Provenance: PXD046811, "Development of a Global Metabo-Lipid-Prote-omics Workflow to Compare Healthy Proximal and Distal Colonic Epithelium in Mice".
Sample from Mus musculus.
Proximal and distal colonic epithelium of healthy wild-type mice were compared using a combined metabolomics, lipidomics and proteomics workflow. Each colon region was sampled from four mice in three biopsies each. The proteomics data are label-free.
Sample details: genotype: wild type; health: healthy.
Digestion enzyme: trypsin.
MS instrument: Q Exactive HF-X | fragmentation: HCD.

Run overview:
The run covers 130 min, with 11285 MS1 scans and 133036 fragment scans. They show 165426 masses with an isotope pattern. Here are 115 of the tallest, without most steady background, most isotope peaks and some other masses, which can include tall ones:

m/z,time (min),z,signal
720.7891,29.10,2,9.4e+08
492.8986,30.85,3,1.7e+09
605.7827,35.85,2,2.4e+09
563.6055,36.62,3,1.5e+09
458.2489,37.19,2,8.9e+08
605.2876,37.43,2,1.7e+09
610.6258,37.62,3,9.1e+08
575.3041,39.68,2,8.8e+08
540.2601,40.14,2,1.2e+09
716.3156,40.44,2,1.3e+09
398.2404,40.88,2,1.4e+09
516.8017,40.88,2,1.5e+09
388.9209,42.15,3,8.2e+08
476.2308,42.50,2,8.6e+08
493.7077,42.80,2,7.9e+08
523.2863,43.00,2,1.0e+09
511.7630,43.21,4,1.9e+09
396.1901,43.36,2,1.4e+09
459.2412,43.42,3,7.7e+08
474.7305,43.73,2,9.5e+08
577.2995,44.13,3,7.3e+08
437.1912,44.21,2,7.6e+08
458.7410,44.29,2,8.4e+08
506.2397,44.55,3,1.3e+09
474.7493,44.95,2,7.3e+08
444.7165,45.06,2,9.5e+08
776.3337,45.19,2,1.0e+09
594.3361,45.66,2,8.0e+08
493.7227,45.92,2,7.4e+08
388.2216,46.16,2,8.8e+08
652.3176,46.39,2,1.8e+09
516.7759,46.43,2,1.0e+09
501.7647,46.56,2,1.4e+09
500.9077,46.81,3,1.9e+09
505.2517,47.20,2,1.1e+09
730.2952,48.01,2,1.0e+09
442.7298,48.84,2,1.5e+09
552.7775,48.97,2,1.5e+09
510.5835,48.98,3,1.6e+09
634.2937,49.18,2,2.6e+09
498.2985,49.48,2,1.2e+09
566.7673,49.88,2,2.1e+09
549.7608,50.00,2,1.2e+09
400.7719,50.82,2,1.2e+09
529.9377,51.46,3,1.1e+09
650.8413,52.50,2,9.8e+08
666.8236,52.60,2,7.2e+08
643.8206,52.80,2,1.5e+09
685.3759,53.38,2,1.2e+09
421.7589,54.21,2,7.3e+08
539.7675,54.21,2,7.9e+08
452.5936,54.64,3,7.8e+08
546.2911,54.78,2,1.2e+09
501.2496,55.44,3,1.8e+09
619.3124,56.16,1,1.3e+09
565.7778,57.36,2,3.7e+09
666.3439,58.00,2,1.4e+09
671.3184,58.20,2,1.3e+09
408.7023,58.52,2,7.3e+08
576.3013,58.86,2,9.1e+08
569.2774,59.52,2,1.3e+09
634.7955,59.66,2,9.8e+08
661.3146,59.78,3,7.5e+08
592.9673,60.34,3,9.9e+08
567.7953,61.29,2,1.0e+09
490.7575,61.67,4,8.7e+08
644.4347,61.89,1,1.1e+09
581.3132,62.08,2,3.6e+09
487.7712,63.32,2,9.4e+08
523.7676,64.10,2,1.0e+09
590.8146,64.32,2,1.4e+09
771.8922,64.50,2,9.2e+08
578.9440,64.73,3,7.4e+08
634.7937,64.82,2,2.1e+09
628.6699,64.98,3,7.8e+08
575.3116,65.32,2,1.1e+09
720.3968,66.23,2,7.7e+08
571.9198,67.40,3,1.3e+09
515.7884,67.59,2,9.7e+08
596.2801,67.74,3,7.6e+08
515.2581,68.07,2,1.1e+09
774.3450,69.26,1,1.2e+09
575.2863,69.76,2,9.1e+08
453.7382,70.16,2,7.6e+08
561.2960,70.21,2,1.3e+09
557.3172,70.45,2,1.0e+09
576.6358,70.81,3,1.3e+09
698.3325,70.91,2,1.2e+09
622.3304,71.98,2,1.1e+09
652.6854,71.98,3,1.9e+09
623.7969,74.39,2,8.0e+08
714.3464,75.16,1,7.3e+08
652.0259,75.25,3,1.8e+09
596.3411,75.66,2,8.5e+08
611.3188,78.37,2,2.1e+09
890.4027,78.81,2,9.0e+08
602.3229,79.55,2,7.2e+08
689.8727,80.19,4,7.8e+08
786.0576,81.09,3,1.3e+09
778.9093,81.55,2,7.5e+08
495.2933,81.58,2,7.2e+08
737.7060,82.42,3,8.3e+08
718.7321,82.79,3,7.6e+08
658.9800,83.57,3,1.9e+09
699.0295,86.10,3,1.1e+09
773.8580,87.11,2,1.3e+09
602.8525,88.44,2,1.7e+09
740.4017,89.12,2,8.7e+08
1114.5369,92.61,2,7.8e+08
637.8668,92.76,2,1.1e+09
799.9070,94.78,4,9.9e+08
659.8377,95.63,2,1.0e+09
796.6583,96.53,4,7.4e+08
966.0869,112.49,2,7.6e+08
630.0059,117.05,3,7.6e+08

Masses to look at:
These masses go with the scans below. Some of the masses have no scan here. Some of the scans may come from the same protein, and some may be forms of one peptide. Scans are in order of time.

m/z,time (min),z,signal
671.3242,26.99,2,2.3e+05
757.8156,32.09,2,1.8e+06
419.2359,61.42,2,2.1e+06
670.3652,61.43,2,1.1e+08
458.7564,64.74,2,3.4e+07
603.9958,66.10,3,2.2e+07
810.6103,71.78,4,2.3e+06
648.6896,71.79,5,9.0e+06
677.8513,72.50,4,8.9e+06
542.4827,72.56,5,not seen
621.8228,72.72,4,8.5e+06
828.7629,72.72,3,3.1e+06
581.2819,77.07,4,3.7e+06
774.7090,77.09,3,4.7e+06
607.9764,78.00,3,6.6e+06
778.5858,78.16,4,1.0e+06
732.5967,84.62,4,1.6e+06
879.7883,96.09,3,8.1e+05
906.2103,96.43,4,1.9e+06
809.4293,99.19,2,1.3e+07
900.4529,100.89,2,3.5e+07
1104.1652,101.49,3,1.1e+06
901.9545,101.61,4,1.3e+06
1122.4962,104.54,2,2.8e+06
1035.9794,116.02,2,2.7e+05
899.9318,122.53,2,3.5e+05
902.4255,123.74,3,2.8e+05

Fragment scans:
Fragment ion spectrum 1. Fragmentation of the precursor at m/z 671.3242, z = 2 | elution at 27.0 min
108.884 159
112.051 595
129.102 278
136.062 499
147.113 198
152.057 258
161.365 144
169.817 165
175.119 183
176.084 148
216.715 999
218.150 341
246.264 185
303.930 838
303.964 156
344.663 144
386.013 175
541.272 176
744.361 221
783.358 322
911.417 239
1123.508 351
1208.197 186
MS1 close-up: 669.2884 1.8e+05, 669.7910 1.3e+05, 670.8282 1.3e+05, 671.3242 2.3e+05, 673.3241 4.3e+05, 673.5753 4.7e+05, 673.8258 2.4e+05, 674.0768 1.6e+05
Top hit: none found

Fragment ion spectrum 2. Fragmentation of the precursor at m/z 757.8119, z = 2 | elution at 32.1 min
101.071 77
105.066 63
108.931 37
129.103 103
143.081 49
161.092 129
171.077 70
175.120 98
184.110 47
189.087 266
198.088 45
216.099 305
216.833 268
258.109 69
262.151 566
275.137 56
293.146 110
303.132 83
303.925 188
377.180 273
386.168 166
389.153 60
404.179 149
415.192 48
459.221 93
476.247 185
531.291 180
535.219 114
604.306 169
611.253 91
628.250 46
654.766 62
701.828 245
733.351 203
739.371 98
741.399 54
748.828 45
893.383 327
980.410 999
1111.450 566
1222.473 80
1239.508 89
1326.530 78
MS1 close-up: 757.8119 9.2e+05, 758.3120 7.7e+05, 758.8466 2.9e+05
Top hit: TSSQMSC(cam)EQVDSR (confidence 99%)
Protein: Sickle tail protein (Skt, A2AQ25)
Annotation: y1 (175.120) | y2 (262.151) | y3 (377.180) | y4 (476.247) | y5 (604.306) | y6 (733.351) | y7 (893.383) | y8 (980.410) | y9 (1111.450) | y10 (1239.508) | y11 (1326.530) | b2 (189.087) | b4 (404.179) | b5 (535.219) | y4-NH3 (459.221) | y10-NH3 (1222.473) | y10-H2O²⁺ (611.253) | y11-H2O²⁺ (654.766) | b2-H2O (171.077) | b3-H2O (258.109) | b4-H2O (386.168) | a2 (161.092) | int(SQ-H2O) (198.088) | int(SQ) (216.099) | int(SSQ) (303.132) | immonium Q (101.071)

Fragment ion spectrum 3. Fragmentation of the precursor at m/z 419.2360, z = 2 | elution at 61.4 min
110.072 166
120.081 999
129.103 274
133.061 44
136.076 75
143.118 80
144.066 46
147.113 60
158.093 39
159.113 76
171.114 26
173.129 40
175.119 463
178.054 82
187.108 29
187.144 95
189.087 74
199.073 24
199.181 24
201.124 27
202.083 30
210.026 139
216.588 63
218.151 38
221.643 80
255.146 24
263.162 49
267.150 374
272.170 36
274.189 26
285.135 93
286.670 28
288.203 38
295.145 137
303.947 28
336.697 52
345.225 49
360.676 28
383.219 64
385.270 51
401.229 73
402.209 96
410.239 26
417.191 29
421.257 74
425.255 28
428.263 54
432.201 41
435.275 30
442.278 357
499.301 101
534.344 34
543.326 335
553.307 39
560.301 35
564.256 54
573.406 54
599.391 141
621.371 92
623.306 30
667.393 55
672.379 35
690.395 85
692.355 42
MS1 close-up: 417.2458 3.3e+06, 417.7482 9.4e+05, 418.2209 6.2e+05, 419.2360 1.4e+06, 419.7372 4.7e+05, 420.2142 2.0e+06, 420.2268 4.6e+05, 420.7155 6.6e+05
Top hit: FFTPAVR (confidence 99%)
Protein: Ribonuclease H2 subunit C (Rnaseh2c, Q9CQ18)
Annotation: y1 (175.119) | y2 (274.189) | y3 (345.225) | y4 (442.278) | y4²⁺ (221.643) | y5 (543.326) | y5²⁺ (272.170) | y6 (690.395) | b2 (295.145) | y1-NH3 (158.093) | y4-NH3 (425.255) | y5-H2O²⁺ (263.162) | y6-H2O (672.379) | y6-H2O²⁺ (336.697) | a2 (267.150) | int(AV-CO) (143.118) | int(AV) (171.114) | immonium F (120.081)

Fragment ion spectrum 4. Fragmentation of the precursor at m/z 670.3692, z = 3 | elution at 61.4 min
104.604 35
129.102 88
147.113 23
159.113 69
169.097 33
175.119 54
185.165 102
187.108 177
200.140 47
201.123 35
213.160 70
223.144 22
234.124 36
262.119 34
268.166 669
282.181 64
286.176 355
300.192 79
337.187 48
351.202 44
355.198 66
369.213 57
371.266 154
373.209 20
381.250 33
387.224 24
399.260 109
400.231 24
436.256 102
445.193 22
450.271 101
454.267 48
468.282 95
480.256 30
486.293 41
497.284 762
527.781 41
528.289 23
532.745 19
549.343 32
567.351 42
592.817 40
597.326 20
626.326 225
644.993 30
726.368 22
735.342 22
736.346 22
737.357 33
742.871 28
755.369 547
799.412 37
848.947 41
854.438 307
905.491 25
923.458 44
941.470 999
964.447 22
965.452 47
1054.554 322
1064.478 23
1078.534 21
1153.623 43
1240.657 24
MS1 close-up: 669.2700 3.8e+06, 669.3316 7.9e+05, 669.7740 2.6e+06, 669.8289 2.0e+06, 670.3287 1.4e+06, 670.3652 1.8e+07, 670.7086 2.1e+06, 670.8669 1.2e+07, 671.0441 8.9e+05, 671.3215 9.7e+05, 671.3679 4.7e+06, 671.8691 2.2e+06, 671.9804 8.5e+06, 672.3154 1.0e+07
Top hit: AKIVLANDPDADRLAVAEK (confidence 75%)
Protein: Phosphopentomutase (Pgm2, Q7TSV4), if the peptide is right
Annotation: y1 (147.113) | y11²⁺ (592.817) | y14²⁺ (742.871) | y15²⁺ (799.412) | y16²⁺ (848.947) | y17²⁺ (905.491) | b2 (200.140) | y1-H2O (129.102)
Further peaks fit a co-eluting peptide: VSVISVEEPPQR [z=2] - y1 (175.119) | b2 (187.108) | b3 (286.176) | b4 (399.260) | y3 (400.231) | b5 (486.293) | y4 (497.284) | y5 (626.326) | y6 (755.369) | y7 (854.438) | y8 (941.470) | y9 (1054.554) | y10 (1153.623) | y11 (1240.657)

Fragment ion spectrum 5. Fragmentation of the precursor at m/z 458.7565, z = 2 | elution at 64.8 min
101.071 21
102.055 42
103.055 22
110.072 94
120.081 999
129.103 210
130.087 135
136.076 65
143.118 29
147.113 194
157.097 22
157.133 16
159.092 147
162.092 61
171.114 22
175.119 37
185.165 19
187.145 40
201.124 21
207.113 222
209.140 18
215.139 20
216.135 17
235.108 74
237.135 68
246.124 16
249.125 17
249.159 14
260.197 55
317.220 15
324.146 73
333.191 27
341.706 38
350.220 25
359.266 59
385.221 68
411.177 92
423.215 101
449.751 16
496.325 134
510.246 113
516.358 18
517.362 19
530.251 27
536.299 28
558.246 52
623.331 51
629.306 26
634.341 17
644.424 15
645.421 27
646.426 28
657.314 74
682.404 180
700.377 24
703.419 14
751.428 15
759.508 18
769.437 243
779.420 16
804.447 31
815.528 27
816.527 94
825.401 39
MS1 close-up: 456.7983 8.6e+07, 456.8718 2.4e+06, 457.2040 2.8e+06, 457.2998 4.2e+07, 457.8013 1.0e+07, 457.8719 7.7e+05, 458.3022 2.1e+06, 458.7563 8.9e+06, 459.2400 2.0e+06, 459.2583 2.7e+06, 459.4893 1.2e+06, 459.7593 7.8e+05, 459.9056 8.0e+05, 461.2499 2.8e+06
Top hit: FSWHVIK (confidence 99%)
Protein: Glutathione reductase, mitochondrial (Gsr, P47791)
Annotation: y1 (147.113) | y2 (260.197) | y3 (359.266) | y4 (496.325) | y5 (682.404) | y5²⁺ (341.706) | y6 (769.437) | y6²⁺ (385.221) | b2 (235.108) | b4 (558.246) | b5 (657.314) | y1-H2O (129.103) | y1-NH3 (130.087) | y5-NH3²⁺ (333.191) | y6-H2O (751.428) | a2 (207.113) | a4 (530.251) | parent-H2O²⁺ (449.751) | int(HV-CO) (209.140) | int(HV) (237.135) | int(WH) (324.146) | int(HVI) (350.220) | int(SWH) (411.177) | int(WHV) (423.215) | int(SWHV) (510.246) | int(WHVI) (536.299) | immonium H (110.072) | immonium F (120.081) | immonium W (159.092)

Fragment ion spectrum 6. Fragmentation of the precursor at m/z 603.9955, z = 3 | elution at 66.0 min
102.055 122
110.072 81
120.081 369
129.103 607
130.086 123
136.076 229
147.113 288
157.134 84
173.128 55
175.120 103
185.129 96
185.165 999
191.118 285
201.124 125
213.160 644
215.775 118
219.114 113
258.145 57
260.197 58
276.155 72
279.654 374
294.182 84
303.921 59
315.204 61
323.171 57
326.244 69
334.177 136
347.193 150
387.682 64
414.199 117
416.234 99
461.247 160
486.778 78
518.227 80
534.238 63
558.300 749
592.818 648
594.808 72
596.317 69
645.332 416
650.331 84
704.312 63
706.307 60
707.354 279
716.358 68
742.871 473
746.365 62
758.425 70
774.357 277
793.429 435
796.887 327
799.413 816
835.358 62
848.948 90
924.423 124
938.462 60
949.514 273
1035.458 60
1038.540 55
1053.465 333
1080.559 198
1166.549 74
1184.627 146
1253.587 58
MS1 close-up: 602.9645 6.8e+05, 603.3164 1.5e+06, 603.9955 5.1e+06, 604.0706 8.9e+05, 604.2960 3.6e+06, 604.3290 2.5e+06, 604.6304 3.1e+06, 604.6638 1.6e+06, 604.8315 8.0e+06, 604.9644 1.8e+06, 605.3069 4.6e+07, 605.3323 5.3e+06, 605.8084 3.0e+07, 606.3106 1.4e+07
Top hit: IVLANDPDADRLAVAEK (confidence 99%)
Protein: Phosphopentomutase (Pgm2, Q7TSV4)
Annotation: y1 (147.113) | y2 (276.155) | y3 (347.193) | y9²⁺ (486.778) | y11 (1184.627) | y11²⁺ (592.818) | y12²⁺ (650.331) | y13²⁺ (707.354) | y14²⁺ (742.871) | y15²⁺ (799.413) | y16²⁺ (848.948) | b2 (213.160) | b3 (326.244) | y1-H2O (129.103) | y1-NH3 (130.086) | y2-H2O (258.145) | a2 (185.165) | int(LAND) (414.199) | immonium E (102.055)
Further peaks fit a co-eluting peptide: KMGVPYC(cam)IIK [z=2] - y2 (260.197) | b4 (416.234) | y6 (793.429) | y8 (949.514) | y9 (1080.559)

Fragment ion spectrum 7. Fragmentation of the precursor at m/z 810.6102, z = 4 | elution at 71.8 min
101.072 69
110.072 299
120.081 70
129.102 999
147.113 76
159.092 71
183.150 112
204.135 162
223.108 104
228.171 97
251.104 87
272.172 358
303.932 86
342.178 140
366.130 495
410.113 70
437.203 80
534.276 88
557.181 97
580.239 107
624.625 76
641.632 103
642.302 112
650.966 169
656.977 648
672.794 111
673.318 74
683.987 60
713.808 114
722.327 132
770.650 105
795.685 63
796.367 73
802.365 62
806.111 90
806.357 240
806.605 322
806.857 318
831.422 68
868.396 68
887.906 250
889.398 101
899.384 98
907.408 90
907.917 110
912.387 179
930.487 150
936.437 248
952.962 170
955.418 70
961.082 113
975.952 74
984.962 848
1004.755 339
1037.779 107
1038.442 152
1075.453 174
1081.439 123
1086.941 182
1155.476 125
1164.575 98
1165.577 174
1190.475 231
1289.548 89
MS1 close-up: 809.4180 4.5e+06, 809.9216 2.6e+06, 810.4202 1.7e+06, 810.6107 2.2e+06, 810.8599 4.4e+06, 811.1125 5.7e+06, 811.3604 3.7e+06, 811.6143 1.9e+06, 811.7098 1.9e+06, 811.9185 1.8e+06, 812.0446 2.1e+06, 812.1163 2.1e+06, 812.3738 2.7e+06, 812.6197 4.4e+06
Top hit: KVMWNTAVHSEFMHDHVDYGFQSC(cam)EGK (confidence 99%)
Protein: Glutathione reductase, mitochondrial (Gsr, P47791)
Annotation: y1 (147.113) | y2 (204.135) | y5 (580.239) | y8 (912.387) | y9 (1075.453) | y10 (1190.475) | y11 (1289.548) | y12²⁺ (713.808) | y18²⁺ (1086.941) | y19²⁺ (1155.476) | y19³⁺ (770.650) | y24³⁺ (961.082) | y25³⁺ (1004.755) | y26³⁺ (1037.779) | b2 (228.171) | b7 (831.422) | b8 (930.487) | b9²⁺ (534.276) | b15²⁺ (907.408) | b16³⁺ (650.966) | b17³⁺ (683.987) | b18³⁺ (722.327) | b20³⁺ (795.685) | y1-H2O (129.102) | parent-H2O⁴⁺ (806.111) | parent-NH3⁴⁺ (806.357) | immonium Q (101.072) | immonium H (110.072) | immonium F (120.081) | immonium W (159.092) | parent-NH3⁴⁺ iso1 (806.605) | parent-NH3⁴⁺ iso2 (806.857) | b15²⁺ iso1 (907.917)

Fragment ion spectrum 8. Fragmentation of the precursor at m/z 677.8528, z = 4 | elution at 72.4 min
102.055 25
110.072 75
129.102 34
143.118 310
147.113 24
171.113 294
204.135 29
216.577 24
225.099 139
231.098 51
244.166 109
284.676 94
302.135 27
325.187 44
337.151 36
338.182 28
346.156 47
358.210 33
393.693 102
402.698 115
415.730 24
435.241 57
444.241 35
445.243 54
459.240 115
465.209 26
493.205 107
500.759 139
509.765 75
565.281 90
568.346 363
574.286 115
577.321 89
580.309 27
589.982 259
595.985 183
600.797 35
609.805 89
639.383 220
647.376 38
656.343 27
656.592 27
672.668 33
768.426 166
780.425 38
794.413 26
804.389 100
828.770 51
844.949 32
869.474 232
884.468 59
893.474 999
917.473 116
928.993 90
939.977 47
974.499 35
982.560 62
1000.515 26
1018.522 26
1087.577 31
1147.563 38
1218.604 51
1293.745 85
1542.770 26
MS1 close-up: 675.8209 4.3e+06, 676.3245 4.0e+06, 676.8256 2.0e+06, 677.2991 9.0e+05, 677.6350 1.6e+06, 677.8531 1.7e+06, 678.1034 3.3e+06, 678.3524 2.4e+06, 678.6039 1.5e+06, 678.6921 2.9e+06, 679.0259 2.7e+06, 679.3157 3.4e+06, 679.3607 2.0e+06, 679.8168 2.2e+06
Top hit: SHIEIIHGYATFADGPRPTVEVNGK (confidence 90%)
Protein: Glutathione reductase, mitochondrial (Gsr, P47791)
Annotation: y1 (147.113) | y2 (204.135) | y11²⁺ (577.321) | y15²⁺ (794.413) | y18²⁺ (939.977) | y19³⁺ (672.668) | y23³⁺ (828.770) | b2 (225.099) | b3 (338.182) | b5 (580.309) | b7²⁺ (415.730) | b8²⁺ (444.241) | y1-H2O (129.102) | b8-H2O²⁺ (435.241) | immonium E (102.055) | immonium H (110.072)

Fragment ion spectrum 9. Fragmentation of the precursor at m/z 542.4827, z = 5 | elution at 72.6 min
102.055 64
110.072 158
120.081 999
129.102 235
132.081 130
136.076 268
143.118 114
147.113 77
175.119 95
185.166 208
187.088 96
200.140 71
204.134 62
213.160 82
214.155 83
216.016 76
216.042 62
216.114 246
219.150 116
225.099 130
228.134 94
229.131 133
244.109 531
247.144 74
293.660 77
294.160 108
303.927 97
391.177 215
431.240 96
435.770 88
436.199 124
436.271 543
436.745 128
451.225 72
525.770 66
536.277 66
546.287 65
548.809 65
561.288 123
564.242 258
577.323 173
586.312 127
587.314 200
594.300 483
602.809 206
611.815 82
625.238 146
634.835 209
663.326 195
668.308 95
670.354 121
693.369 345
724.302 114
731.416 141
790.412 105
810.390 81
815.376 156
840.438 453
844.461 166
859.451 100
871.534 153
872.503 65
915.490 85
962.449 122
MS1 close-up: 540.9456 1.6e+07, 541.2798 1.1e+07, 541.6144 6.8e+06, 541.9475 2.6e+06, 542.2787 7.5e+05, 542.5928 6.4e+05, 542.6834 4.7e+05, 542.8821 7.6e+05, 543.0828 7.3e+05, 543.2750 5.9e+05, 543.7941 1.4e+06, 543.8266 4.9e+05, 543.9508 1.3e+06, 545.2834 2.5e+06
The same neutral mass as scan 8, at another charge and at about the same time. The peaks in common include that scan's b2, y1, y2 and y11²⁺.
Top hit: SHIEIIHGYATFADGPRPTVEVNGK (confidence 90%)
Protein: Glutathione reductase, mitochondrial (Gsr, P47791)
Annotation: y1 (147.113) | y2 (204.134) | y5 (546.287) | y10²⁺ (548.809) | y11²⁺ (577.323) | y12²⁺ (634.835) | y13²⁺ (670.354) | b2 (225.099) | b9²⁺ (525.770) | b10²⁺ (561.288) | b11²⁺ (611.815) | y1-H2O (129.102) | b11-H2O²⁺ (602.809) | immonium E (102.055) | immonium H (110.072) | immonium F (120.081) | immonium Y (136.076)

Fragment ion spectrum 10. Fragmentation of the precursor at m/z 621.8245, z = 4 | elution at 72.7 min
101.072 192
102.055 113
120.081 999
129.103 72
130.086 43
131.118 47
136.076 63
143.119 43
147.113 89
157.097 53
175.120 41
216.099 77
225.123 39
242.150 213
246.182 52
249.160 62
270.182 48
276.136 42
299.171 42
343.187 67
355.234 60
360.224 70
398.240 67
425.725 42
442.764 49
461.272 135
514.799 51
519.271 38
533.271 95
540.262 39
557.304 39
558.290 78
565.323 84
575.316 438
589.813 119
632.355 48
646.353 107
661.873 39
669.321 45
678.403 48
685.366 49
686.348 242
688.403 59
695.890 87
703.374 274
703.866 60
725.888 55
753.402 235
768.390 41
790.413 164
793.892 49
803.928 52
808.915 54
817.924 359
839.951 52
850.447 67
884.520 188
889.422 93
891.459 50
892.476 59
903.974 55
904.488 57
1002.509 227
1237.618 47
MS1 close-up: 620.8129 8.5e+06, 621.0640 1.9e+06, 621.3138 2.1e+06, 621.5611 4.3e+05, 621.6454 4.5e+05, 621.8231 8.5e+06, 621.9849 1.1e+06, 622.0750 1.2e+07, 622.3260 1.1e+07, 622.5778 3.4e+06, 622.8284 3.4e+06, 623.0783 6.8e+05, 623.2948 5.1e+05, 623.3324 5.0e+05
Top hit: VGIQTDEKGHILVDEFQNTNVK (confidence 99%)
Protein: Glutathione reductase, mitochondrial (Gsr, P47791)
Annotation: y1 (147.113) | y2 (246.182) | y3 (360.224) | y4 (461.272) | y5 (575.316) | y6 (703.374) | y7 (850.447) | y7²⁺ (425.725) | b2 (157.097) | b3 (270.182) | b4 (398.240) | b10²⁺ (533.271) | b11²⁺ (589.813) | b12²⁺ (646.353) | b13²⁺ (695.890) | b14²⁺ (753.402) | b15²⁺ (817.924) | b16²⁺ (891.459) | y1-NH3 (130.086) | y5-H2O (557.304) | y5-NH3 (558.290) | y6-H2O (685.366) | y6-NH3 (686.348) | y6-H2O²⁺ (343.187) | b15-H2O²⁺ (808.915) | a2 (129.103) | int(NT) (216.099) | int(IQ) (242.150) | int(FQ) (276.136) | int(GIQ) (299.171) | immonium Q (101.072) | immonium E (102.055) | immonium F (120.081)

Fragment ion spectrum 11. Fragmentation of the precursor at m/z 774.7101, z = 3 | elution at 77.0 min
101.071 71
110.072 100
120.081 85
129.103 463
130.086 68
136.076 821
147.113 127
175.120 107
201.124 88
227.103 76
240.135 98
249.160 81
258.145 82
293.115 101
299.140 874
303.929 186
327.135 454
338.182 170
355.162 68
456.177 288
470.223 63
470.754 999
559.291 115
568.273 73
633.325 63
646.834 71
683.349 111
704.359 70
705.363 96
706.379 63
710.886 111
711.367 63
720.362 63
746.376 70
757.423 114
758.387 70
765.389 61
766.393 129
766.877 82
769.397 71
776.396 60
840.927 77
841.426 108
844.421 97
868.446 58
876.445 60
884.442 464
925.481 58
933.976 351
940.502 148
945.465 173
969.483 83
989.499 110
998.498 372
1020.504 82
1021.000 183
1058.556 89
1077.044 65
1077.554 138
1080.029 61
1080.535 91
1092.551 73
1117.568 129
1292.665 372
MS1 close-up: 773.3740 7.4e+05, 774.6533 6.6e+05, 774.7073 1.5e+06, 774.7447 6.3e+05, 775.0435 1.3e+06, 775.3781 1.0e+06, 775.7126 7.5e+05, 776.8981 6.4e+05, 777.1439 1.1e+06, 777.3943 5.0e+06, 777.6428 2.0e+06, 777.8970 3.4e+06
Top hit: YYEVSMEKPHLTYLTEYR (confidence 99%)
Protein: Coronin-2A (Coro2a, Q8C0P5)
Annotation: y1 (175.120) | y2 (338.182) | y4 (568.273) | y6 (844.421) | y7 (945.465) | y8 (1058.556) | y10 (1292.665) | y10²⁺ (646.834) | y11²⁺ (710.886) | y13²⁺ (840.927) | y14²⁺ (884.442) | y15²⁺ (933.976) | y16²⁺ (998.498) | y17²⁺ (1080.029) | b2 (327.135) | b3 (456.177) | y12-H2O²⁺ (766.393) | y16-H2O²⁺ (989.499) | a2 (299.140) | int(EK-H2O) (240.135) | int(EK) (258.145) | int(YE) (293.115) | immonium H (110.072) | immonium Y (136.076) | y13²⁺ iso1 (841.426) | y17²⁺ iso1 (1080.535)

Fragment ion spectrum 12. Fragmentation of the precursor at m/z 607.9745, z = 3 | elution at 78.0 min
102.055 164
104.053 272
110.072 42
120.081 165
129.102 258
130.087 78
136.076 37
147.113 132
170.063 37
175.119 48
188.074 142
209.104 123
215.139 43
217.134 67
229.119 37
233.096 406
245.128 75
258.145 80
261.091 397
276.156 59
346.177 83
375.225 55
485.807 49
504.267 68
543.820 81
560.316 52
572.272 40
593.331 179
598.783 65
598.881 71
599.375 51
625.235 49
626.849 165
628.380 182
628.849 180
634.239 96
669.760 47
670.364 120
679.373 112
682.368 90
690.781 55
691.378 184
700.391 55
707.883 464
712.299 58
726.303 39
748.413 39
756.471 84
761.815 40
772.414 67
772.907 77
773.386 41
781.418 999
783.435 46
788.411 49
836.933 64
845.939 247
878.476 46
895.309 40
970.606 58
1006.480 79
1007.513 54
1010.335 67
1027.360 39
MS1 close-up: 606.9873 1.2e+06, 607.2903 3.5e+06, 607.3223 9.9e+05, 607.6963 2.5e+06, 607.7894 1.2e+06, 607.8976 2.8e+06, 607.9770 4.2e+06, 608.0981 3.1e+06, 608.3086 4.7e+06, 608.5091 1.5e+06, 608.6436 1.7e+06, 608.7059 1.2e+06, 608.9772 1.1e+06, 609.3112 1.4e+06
Top hit: MEFGTAGLRAPMGAGISR (confidence 99%)
Protein: Phosphopentomutase (Pgm2, Q7TSV4)
Annotation: y1 (175.119) | y6 (560.316) | y8 (788.411) | y12²⁺ (593.331) | y13²⁺ (628.849) | y14²⁺ (679.373) | y15²⁺ (707.883) | y16²⁺ (781.418) | y17²⁺ (845.939) | b2 (261.091) | y2-NH3 (245.128) | y14-H2O²⁺ (670.364) | y16-H2O²⁺ (772.414) | y16-NH3²⁺ (772.907) | y17-H2O²⁺ (836.933) | a2 (233.096) | int(GIS) (258.145) | immonium E (102.055) | immonium M (104.053) | immonium F (120.081)

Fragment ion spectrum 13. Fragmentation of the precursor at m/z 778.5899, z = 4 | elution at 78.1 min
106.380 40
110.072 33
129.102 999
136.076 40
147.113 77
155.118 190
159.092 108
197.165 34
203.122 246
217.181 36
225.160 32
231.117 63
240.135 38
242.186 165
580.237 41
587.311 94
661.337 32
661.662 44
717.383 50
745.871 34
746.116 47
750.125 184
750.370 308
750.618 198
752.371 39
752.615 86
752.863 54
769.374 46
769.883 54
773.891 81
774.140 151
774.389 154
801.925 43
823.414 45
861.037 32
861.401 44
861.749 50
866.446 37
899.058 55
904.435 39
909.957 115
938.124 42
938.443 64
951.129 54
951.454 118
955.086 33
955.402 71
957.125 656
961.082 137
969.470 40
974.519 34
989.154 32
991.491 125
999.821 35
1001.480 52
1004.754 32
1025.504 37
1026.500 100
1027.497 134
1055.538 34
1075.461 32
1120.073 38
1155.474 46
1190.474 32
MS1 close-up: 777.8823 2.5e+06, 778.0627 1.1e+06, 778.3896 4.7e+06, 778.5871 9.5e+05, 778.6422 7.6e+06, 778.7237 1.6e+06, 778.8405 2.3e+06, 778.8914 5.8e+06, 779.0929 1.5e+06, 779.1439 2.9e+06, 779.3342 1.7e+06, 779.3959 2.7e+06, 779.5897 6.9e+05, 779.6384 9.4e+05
Relative to scan 7, this peptide measures about 128.08 Da lighter. The peaks in common include that scan's y1, y5, y9, y10, y19²⁺, y24³⁺ and y25³⁺.
Top hit: VMWNTAVHSEFMHDHVDYGFQSC(cam)EGK (confidence 90%)
Protein: Glutathione reductase, mitochondrial (Gsr, P47791)
Annotation: y1 (147.113) | y5 (580.237) | y9 (1075.461) | y10 (1190.474) | y19²⁺ (1155.474) | y22³⁺ (861.037) | y23³⁺ (899.058) | y24³⁺ (961.082) | y25³⁺ (1004.754) | b2 (231.117) | b9 (1026.500) | y1-H2O (129.102) | a2 (203.122) | immonium H (110.072) | immonium Y (136.076) | immonium W (159.092)

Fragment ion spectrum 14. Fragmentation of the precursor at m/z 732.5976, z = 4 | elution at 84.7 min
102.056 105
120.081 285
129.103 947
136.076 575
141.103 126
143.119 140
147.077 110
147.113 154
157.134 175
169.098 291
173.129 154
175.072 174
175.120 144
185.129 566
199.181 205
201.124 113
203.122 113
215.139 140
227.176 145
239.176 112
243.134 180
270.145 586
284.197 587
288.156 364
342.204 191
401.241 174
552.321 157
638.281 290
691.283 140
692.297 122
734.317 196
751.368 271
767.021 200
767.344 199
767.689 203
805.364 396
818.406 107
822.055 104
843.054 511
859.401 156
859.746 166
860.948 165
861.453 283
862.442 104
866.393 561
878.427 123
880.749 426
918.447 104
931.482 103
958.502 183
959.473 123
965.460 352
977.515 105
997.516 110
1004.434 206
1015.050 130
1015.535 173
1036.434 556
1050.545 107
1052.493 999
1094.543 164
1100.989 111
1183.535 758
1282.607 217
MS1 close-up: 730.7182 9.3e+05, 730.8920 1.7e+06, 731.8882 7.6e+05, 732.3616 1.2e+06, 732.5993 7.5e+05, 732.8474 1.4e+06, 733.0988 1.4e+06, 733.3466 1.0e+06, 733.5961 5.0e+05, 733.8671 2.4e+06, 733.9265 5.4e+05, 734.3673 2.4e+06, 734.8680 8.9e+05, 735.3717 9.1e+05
Top hit: SSILLDVKPW(diox)DDETDM(ox)TKLEEC(cam)VR (confidence 25%) or SSILLDVKP(ox)W(diox)DDETDMTKLEEC(cam)VR (confidence 5%)
The site of the modification is ambiguous.
Protein: Elongation factor 1-beta (Eef1b, O70251), if the peptide is right
Annotation for the leading candidate: y1 (175.120) | y5 (692.297) | y16²⁺ (1036.434) | y16³⁺ (691.283) | y18³⁺ (767.021) | y19³⁺ (805.364) | y20³⁺ (843.054) | y21³⁺ (880.749) | y22³⁺ (918.447) | b2 (175.072) | b3 (288.156) | b4 (401.241) | y16-CH4SO²⁺ (1004.434) | b3-H2O (270.145) | a2 (147.077) | int(LLD) (342.204) | immonium E (102.056)

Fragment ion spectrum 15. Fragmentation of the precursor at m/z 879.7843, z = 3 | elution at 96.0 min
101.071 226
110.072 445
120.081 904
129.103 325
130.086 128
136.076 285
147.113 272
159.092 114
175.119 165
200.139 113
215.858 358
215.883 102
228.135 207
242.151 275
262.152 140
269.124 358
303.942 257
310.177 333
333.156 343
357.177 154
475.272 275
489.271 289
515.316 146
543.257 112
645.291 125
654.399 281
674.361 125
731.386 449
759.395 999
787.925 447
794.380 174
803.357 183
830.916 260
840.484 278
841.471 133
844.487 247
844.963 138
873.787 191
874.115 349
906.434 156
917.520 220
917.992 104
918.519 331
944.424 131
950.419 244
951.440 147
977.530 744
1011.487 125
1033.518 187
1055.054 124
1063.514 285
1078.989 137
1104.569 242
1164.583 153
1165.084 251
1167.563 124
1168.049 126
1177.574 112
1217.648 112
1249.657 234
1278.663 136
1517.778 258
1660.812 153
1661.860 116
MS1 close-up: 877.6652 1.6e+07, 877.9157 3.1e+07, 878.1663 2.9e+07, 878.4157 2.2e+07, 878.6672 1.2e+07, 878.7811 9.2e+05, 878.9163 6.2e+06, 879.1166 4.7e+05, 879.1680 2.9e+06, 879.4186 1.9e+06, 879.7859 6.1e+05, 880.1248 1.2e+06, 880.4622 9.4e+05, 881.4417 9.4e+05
Top hit: RVGLVEWHPTTANILFSAGYDYK (confidence 99%)
Protein: Coronin-2A (Coro2a, Q8C0P5)
Annotation: y1 (147.113) | y2 (310.177) | y5 (645.291) | y7 (803.357) | y8 (950.419) | y9 (1063.514) | y15 (1660.812) | y15²⁺ (830.916) | b6 (654.399) | b7 (840.484) | b8 (977.530) | b8²⁺ (489.271) | b12²⁺ (674.361) | b13²⁺ (731.386) | b14²⁺ (787.925) | b16²⁺ (917.992) | b21²⁺ (1164.583) | y1-H2O (129.103) | y1-NH3 (130.086) | parent-H2O³⁺ (873.787) | parent-NH3³⁺ (874.115) | int(NI-CO) (200.139) | int(NI) (228.135) | immonium H (110.072) | immonium F (120.081) | immonium Y (136.076) | immonium W (159.092) | b21²⁺ iso1 (1165.084)

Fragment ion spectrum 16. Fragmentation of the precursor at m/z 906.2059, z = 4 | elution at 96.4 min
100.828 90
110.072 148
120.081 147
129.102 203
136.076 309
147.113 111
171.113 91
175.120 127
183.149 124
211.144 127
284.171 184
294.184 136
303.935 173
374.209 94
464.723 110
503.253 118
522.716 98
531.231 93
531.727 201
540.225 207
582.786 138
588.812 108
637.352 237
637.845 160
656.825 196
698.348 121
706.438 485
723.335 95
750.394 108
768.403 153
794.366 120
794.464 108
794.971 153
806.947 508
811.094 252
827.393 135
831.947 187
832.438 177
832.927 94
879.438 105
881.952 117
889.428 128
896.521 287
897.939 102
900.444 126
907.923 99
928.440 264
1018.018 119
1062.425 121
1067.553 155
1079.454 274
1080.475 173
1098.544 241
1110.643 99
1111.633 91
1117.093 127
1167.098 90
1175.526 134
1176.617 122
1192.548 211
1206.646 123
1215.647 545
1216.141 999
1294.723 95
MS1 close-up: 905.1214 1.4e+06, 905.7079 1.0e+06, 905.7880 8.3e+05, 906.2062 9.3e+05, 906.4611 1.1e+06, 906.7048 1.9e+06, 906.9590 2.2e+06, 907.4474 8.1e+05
Top hit: QDSKLDYDNIPTVVFSHPPIGTVGLTEDEAVHK (confidence 90%)
Protein: Glutathione reductase, mitochondrial (Gsr, P47791)
Annotation: y1 (147.113) | y2 (284.171) | y6 (698.348) | y7 (827.393) | y8 (928.440) | y8²⁺ (464.723) | y10 (1098.544) | y16²⁺ (831.947) | y22²⁺ (1167.098) | y23²⁺ (1215.647) | b9 (1079.454) | b9²⁺ (540.225) | b10 (1192.548) | y1-H2O (129.102) | y23-H2O²⁺ (1206.646) | b9-NH3 (1062.425) | b9-H2O²⁺ (531.231) | b9-NH3²⁺ (531.727) | b10-NH3 (1175.526) | immonium H (110.072) | immonium F (120.081) | immonium Y (136.076) | y23²⁺ iso1 (1216.141)

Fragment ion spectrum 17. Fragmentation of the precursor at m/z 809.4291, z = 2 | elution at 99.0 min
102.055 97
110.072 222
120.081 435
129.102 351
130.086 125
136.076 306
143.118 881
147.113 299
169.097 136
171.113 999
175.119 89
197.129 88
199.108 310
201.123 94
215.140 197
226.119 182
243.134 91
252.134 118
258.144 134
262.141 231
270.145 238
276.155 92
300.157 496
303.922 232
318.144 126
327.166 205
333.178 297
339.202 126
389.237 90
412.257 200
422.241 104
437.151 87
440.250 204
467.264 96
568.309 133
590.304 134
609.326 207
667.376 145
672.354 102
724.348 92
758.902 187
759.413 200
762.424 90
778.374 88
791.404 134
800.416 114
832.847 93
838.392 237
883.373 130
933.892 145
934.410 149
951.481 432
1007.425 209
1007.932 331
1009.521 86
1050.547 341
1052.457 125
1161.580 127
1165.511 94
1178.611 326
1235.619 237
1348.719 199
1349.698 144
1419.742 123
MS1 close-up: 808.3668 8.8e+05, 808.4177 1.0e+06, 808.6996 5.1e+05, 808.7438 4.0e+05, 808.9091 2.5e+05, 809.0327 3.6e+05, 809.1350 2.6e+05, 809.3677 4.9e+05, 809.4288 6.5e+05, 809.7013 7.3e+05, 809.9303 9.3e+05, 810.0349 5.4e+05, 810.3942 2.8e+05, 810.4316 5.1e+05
Top hit: TPAGLQVLNDYLADK (confidence 99%)
Protein: Elongation factor 1-beta (Eef1b, O70251)
Annotation: y1 (147.113) | y2 (262.141) | y3 (333.178) | y5 (609.326) | y6 (724.348) | y7 (838.392) | y8 (951.481) | y9 (1050.547) | y10 (1178.611) | y12 (1348.719) | y13 (1419.742) | y14²⁺ (758.902) | b2 (199.108) | b3 (270.145) | b4 (327.166) | b5 (440.250) | b6 (568.309) | b7 (667.376) | b10 (1009.521) | y1-H2O (129.102) | y1-NH3 (130.086) | y10-NH3 (1161.580) | b3-H2O (252.134) | b5-H2O (422.241) | a2 (171.113) | a5 (412.257) | parent-H2O²⁺ (800.416) | int(PA) (169.097) | int(PAG) (226.119) | int(LAD) (300.157) | int(PAGL) (339.202) | int(PAGLQ) (467.264) | immonium Y (136.076)

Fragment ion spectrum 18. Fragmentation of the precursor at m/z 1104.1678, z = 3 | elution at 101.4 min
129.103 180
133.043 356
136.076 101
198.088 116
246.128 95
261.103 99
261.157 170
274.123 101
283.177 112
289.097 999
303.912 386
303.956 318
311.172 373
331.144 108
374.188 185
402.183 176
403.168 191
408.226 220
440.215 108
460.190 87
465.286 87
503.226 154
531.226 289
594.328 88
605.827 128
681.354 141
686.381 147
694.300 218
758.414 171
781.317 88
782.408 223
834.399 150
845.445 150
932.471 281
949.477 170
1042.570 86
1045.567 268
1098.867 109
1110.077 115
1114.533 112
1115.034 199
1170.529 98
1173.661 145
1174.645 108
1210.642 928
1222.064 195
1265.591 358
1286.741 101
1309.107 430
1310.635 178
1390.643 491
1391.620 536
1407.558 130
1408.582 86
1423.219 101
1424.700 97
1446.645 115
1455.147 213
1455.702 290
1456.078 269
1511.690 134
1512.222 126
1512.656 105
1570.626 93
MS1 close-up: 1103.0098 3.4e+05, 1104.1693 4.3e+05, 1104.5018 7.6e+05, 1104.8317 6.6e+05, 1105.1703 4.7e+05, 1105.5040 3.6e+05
Top hit: AGC(cam)LEYSSSQSQDC(cam)GHSFVPAFITSSVFNK (confidence 99%)
Protein: Somatomedin-B and thrombospondin type-1 domain-containing protein (Sbspon, Q3UPR9)
Annotation: y2 (261.157) | y3 (408.226) | y5 (594.328) | y6 (681.354) | y7 (782.408) | y9 (1042.570) | y11 (1210.642) | y11²⁺ (605.827) | y17²⁺ (949.477) | y20²⁺ (1114.533) | y22²⁺ (1222.064) | y23²⁺ (1265.591) | y24²⁺ (1309.107) | y25²⁺ (1390.643) | y26²⁺ (1455.147) | y27²⁺ (1511.690) | b3 (289.097) | b4 (402.183) | b5 (531.226) | b6 (694.300) | b7 (781.317) | y1-H2O (129.103) | y26-NH3²⁺ (1446.645) | a3 (261.103) | a4 (374.188) | int(C(cam)L-CO) (246.128) | int(C(cam)L) (274.123) | int(GC(cam)L) (331.144) | int(C(cam)LE) (403.168) | int(GC(cam)LE) (460.190) | immonium C(cam) (133.043) | immonium Y (136.076) | y20²⁺ iso1 (1115.034)

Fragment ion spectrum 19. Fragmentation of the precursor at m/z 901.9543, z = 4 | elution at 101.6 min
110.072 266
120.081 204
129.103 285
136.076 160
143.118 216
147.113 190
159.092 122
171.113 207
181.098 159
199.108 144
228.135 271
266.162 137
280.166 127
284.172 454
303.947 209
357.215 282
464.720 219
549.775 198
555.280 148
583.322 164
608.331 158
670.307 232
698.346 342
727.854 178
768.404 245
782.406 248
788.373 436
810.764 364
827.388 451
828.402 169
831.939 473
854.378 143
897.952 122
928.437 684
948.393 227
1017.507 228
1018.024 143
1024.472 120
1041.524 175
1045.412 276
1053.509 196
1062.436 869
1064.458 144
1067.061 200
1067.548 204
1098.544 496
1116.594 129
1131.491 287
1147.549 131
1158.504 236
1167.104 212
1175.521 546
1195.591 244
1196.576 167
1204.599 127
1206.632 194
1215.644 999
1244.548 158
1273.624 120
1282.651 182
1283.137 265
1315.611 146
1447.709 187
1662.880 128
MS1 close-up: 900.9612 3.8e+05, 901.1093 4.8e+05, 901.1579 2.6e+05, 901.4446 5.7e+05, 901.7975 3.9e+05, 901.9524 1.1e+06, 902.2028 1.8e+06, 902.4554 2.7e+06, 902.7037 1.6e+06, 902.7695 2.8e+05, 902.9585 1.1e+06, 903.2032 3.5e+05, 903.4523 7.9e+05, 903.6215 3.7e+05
Against scan 16, the neutral mass is about 17.01 Da lighter. Shared peaks include that scan's y6, y7, y8, y8²⁺, y10, y16²⁺, y22²⁺ and y23²⁺. Shifted by that mass: scan 16's b9 to 1062.436, b10 to 1175.521.
Top hit: (pyro)-QDSKLDYDNIPTVVFSHPPIGTVGLTEDEAVHK (confidence 99%)
Protein: Glutathione reductase, mitochondrial (Gsr, P47791)
Annotation: y1 (147.113) | y2 (284.172) | y5 (583.322) | y6 (698.346) | y7 (827.388) | y8 (928.437) | y8²⁺ (464.720) | y9 (1041.524) | y10 (1098.544) | y10²⁺ (549.775) | y16 (1662.880) | y16²⁺ (831.939) | y19²⁺ (1017.507) | y20²⁺ (1067.061) | y21²⁺ (1116.594) | y22²⁺ (1167.104) | y23²⁺ (1215.644) | y23³⁺ (810.764) | b5 (555.280) | b6 (670.307) | b8 (948.393) | b9 (1062.436) | b10 (1175.521) | b22²⁺ (1204.599) | b24²⁺ (1282.651) | y1-H2O (129.103) | y2-H2O (266.162) | y23-H2O²⁺ (1206.632) | b9-NH3 (1045.412) | b10-NH3 (1158.504) | b13-H2O²⁺ (727.854) | b22-H2O²⁺ (1195.591) | b24-H2O²⁺ (1273.624) | int(IG-CO) (143.118) | int(IG) (171.113) | int(PT-H2O) (181.098) | int(PT) (199.108) | int(NI) (228.135) | int(KLD) (357.215) | immonium H (110.072) | immonium F (120.081) | immonium Y (136.076)

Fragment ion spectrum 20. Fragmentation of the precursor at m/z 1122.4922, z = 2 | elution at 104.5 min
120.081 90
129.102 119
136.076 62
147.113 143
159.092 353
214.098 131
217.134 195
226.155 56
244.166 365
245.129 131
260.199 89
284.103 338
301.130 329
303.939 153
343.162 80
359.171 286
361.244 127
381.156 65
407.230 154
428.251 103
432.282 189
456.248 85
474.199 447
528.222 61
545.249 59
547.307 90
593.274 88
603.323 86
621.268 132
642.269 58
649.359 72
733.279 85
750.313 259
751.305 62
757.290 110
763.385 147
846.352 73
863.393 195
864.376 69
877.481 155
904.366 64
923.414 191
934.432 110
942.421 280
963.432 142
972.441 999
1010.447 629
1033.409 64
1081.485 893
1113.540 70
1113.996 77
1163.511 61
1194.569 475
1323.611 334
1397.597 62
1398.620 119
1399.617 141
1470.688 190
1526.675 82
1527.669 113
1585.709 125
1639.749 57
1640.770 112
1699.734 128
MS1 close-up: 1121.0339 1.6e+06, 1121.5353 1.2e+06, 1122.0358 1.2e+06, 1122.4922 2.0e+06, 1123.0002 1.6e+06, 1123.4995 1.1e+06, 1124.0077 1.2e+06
Top hit: WNPFNDFEIASC(cam)SEDATIK (confidence 90%)
Protein: Coronin-2A (Coro2a, Q8C0P5)
Annotation: y1 (147.113) | y2 (260.199) | y3 (361.244) | y4 (432.282) | y5 (547.307) | y7 (763.385) | y8 (923.414) | y9 (1010.447) | y10 (1081.485) | y11 (1194.569) | y12 (1323.611) | y13 (1470.688) | y14 (1585.709) | y15 (1699.734) | y17²⁺ (972.441) | b2 (301.130) | b4 (545.249) | b9 (1163.511) | y1-H2O (129.102) | y17-H2O²⁺ (963.432) | b2-NH3 (284.103) | b3-NH3 (381.156) | b4-NH3 (528.222) | b5-NH3 (642.269) | b6-NH3 (757.290) | b7-NH3 (904.366) | b8-NH3 (1033.409) | parent-NH3²⁺ (1113.996) | int(PF-CO) (217.134) | int(PF) (245.129) | int(NPF) (359.171) | int(PFND) (474.199) | int(PFNDF) (621.268) | int(PFNDFE) (750.313) | immonium F (120.081) | immonium W (159.092)

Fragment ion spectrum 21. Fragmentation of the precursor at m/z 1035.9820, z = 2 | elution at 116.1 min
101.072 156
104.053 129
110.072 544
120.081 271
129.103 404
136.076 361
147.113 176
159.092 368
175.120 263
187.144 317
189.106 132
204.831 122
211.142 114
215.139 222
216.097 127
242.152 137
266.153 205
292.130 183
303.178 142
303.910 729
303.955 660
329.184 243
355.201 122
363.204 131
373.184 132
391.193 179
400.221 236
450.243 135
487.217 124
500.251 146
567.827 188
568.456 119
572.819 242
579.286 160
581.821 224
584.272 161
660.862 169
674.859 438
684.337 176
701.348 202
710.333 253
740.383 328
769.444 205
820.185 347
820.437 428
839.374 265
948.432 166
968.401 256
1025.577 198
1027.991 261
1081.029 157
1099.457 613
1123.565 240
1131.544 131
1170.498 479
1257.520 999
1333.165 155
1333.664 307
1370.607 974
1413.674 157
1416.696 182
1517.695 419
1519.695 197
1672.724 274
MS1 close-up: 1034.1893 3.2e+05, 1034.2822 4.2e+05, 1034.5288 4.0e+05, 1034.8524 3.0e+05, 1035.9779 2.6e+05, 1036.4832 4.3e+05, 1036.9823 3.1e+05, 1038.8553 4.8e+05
Top hit: TLNASDVLSAMEEMEFQR (confidence 99%)
Protein: DNA polymerase epsilon subunit 3 (Pole3, Q9JKP7)
Annotation: y1 (175.120) | y2 (303.178) | y3 (450.243) | y4 (579.286) | y5 (710.333) | y6 (839.374) | y7 (968.401) | y8 (1099.457) | y9 (1170.498) | y10 (1257.520) | y11 (1370.607) | b2 (215.139) | b3 (329.184) | b4 (400.221) | b7 (701.348) | b6-H2O (584.272) | a2 (187.144) | immonium Q (101.072) | immonium M (104.053) | immonium F (120.081)

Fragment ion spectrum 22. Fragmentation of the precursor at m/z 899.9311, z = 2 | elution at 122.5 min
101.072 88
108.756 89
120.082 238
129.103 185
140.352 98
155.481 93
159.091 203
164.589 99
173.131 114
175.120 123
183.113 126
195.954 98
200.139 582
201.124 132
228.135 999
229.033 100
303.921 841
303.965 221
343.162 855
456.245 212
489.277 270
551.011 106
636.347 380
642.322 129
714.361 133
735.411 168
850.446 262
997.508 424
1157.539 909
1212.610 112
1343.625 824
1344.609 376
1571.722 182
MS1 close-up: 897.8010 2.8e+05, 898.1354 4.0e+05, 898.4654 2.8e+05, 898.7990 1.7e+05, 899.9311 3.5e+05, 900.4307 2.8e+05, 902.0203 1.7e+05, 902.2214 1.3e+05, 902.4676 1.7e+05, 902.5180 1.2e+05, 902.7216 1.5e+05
Top hit: NLDLWC(cam)FDVFSLNR (confidence 99%)
Protein: Dual specificity calcium/calmodulin-dependent 3',5'-cyclic nucleotide phosphodiesterase 1B (Pde1b, Q01065)
Annotation: y1 (175.120) | y4 (489.277) | y5 (636.347) | y6 (735.411) | y7 (850.446) | y8 (997.508) | y9 (1157.539) | y10 (1343.625) | y12 (1571.722) | b2 (228.135) | b3 (343.162) | b4 (456.245) | b5 (642.322) | a2 (200.139) | int(SL-H2O) (183.113) | int(SL) (201.124) | immonium F (120.082) | immonium W (159.091)

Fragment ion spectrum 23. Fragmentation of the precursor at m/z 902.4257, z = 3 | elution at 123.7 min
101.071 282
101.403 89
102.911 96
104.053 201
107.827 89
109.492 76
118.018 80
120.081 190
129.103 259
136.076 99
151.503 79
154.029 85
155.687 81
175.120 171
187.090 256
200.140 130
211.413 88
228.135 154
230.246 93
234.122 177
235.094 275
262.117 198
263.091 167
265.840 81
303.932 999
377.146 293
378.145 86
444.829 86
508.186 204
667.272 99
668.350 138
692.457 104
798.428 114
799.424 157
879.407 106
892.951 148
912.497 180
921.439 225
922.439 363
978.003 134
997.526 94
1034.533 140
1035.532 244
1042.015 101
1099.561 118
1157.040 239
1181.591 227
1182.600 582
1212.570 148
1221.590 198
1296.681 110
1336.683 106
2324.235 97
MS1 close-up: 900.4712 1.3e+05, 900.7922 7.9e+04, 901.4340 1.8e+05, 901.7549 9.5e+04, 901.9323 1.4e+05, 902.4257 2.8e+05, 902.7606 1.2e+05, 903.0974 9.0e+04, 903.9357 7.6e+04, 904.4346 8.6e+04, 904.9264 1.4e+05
Top hit: MMQDDEMNIFINLTKDEFAELR selected as M+2 (confidence 60%) or MMQDDEMN(deam)IFINLTKDEFAELR selected as M+1 (confidence 25%)
Either deamidation, or the instrument picked a heavier isotope.
Protein: Dual specificity calcium/calmodulin-dependent 3',5'-cyclic nucleotide phosphodiesterase 1B (Pde1b, Q01065)
Annotation for the leading candidate: y1 (175.120) | y7 (879.407) | y11²⁺ (668.350) | y13²⁺ (798.428) | y17²⁺ (1042.015) | y18²⁺ (1099.561) | y19²⁺ (1157.040) | b2 (263.091) | y20-NH3²⁺ (1212.570) | a2 (235.094) | immonium Q (101.071) | immonium M (104.053) | immonium F (120.081)

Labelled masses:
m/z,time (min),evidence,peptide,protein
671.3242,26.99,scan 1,unlabelled,-
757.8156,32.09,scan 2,TSSQMSC(cam)EQVDSR,Skt
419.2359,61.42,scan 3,FFTPAVR,Rnaseh2c
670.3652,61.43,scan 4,AKIVLANDPDADRLAVAEK (uncertain),"Pgm2, if the peptide is right"
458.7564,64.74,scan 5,FSWHVIK,Gsr
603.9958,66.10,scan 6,IVLANDPDADRLAVAEK,Pgm2
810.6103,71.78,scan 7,KVMWNTAVHSEFMHDHVDYGFQSC(cam)EGK,Gsr
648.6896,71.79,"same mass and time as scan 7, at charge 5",KVMWNTAVHSEFMHDHVDYGFQSC(cam)EGK,Gsr
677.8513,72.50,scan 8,SHIEIIHGYATFADGPRPTVEVNGK,Gsr
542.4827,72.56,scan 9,SHIEIIHGYATFADGPRPTVEVNGK,Gsr
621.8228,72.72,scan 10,VGIQTDEKGHILVDEFQNTNVK,Gsr
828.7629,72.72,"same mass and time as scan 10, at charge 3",VGIQTDEKGHILVDEFQNTNVK,Gsr
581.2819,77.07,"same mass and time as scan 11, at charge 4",YYEVSMEKPHLTYLTEYR,Coro2a
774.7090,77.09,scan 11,YYEVSMEKPHLTYLTEYR,Coro2a
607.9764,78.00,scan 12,MEFGTAGLRAPMGAGISR,Pgm2
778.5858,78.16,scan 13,VMWNTAVHSEFMHDHVDYGFQSC(cam)EGK,Gsr
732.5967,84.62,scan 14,SSILLDVKPW(diox)DDETDM(ox)TKLEEC(cam)VR (only a guess),"Eef1b, if the peptide is right"
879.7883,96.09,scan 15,RVGLVEWHPTTANILFSAGYDYK,Coro2a
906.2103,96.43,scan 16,QDSKLDYDNIPTVVFSHPPIGTVGLTEDEAVHK,Gsr
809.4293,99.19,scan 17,TPAGLQVLNDYLADK,Eef1b
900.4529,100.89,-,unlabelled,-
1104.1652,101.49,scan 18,AGC(cam)LEYSSSQSQDC(cam)GHSFVPAFITSSVFNK,Sbspon
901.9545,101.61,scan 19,(pyro)-QDSKLDYDNIPTVVFSHPPIGTVGLTEDEAVHK,Gsr
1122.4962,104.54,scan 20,WNPFNDFEIASC(cam)SEDATIK,Coro2a
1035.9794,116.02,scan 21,TLNASDVLSAMEEMEFQR,Pole3
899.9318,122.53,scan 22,NLDLWC(cam)FDVFSLNR,Pde1b
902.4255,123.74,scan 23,MMQDDEMNIFINLTKDEFAELR selected as M+2 (uncertain),Pde1b

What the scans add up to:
- Scans 5, 7, 8, 9, 10, 13, 16 and 19: 6 peptides of Glutathione reductase, mitochondrial (Gsr, P47791). These scans cover residues 89-122, 143-167, 325-346 and 380-412 of its 500 residues.
- Scans 6 and 12: 2 peptides of Phosphopentomutase (Pgm2, Q7TSV4). These scans cover residues 63-80 and 325-341 of its 620 residues. Scan 4 may belong here too.
- Scans 11, 15 and 20: 3 peptides of Coronin-2A (Coro2a, Q8C0P5). These scans cover residues 90-108, 134-156 and 297-314 of its 524 residues.
- Scans 22 and 23: 2 peptides of Dual specificity calcium/calmodulin-dependent 3',5'-cyclic nucleotide phosphodiesterase 1B (Pde1b, Q01065). These scans cover residues 159-172 and 302-323 of its 535 residues.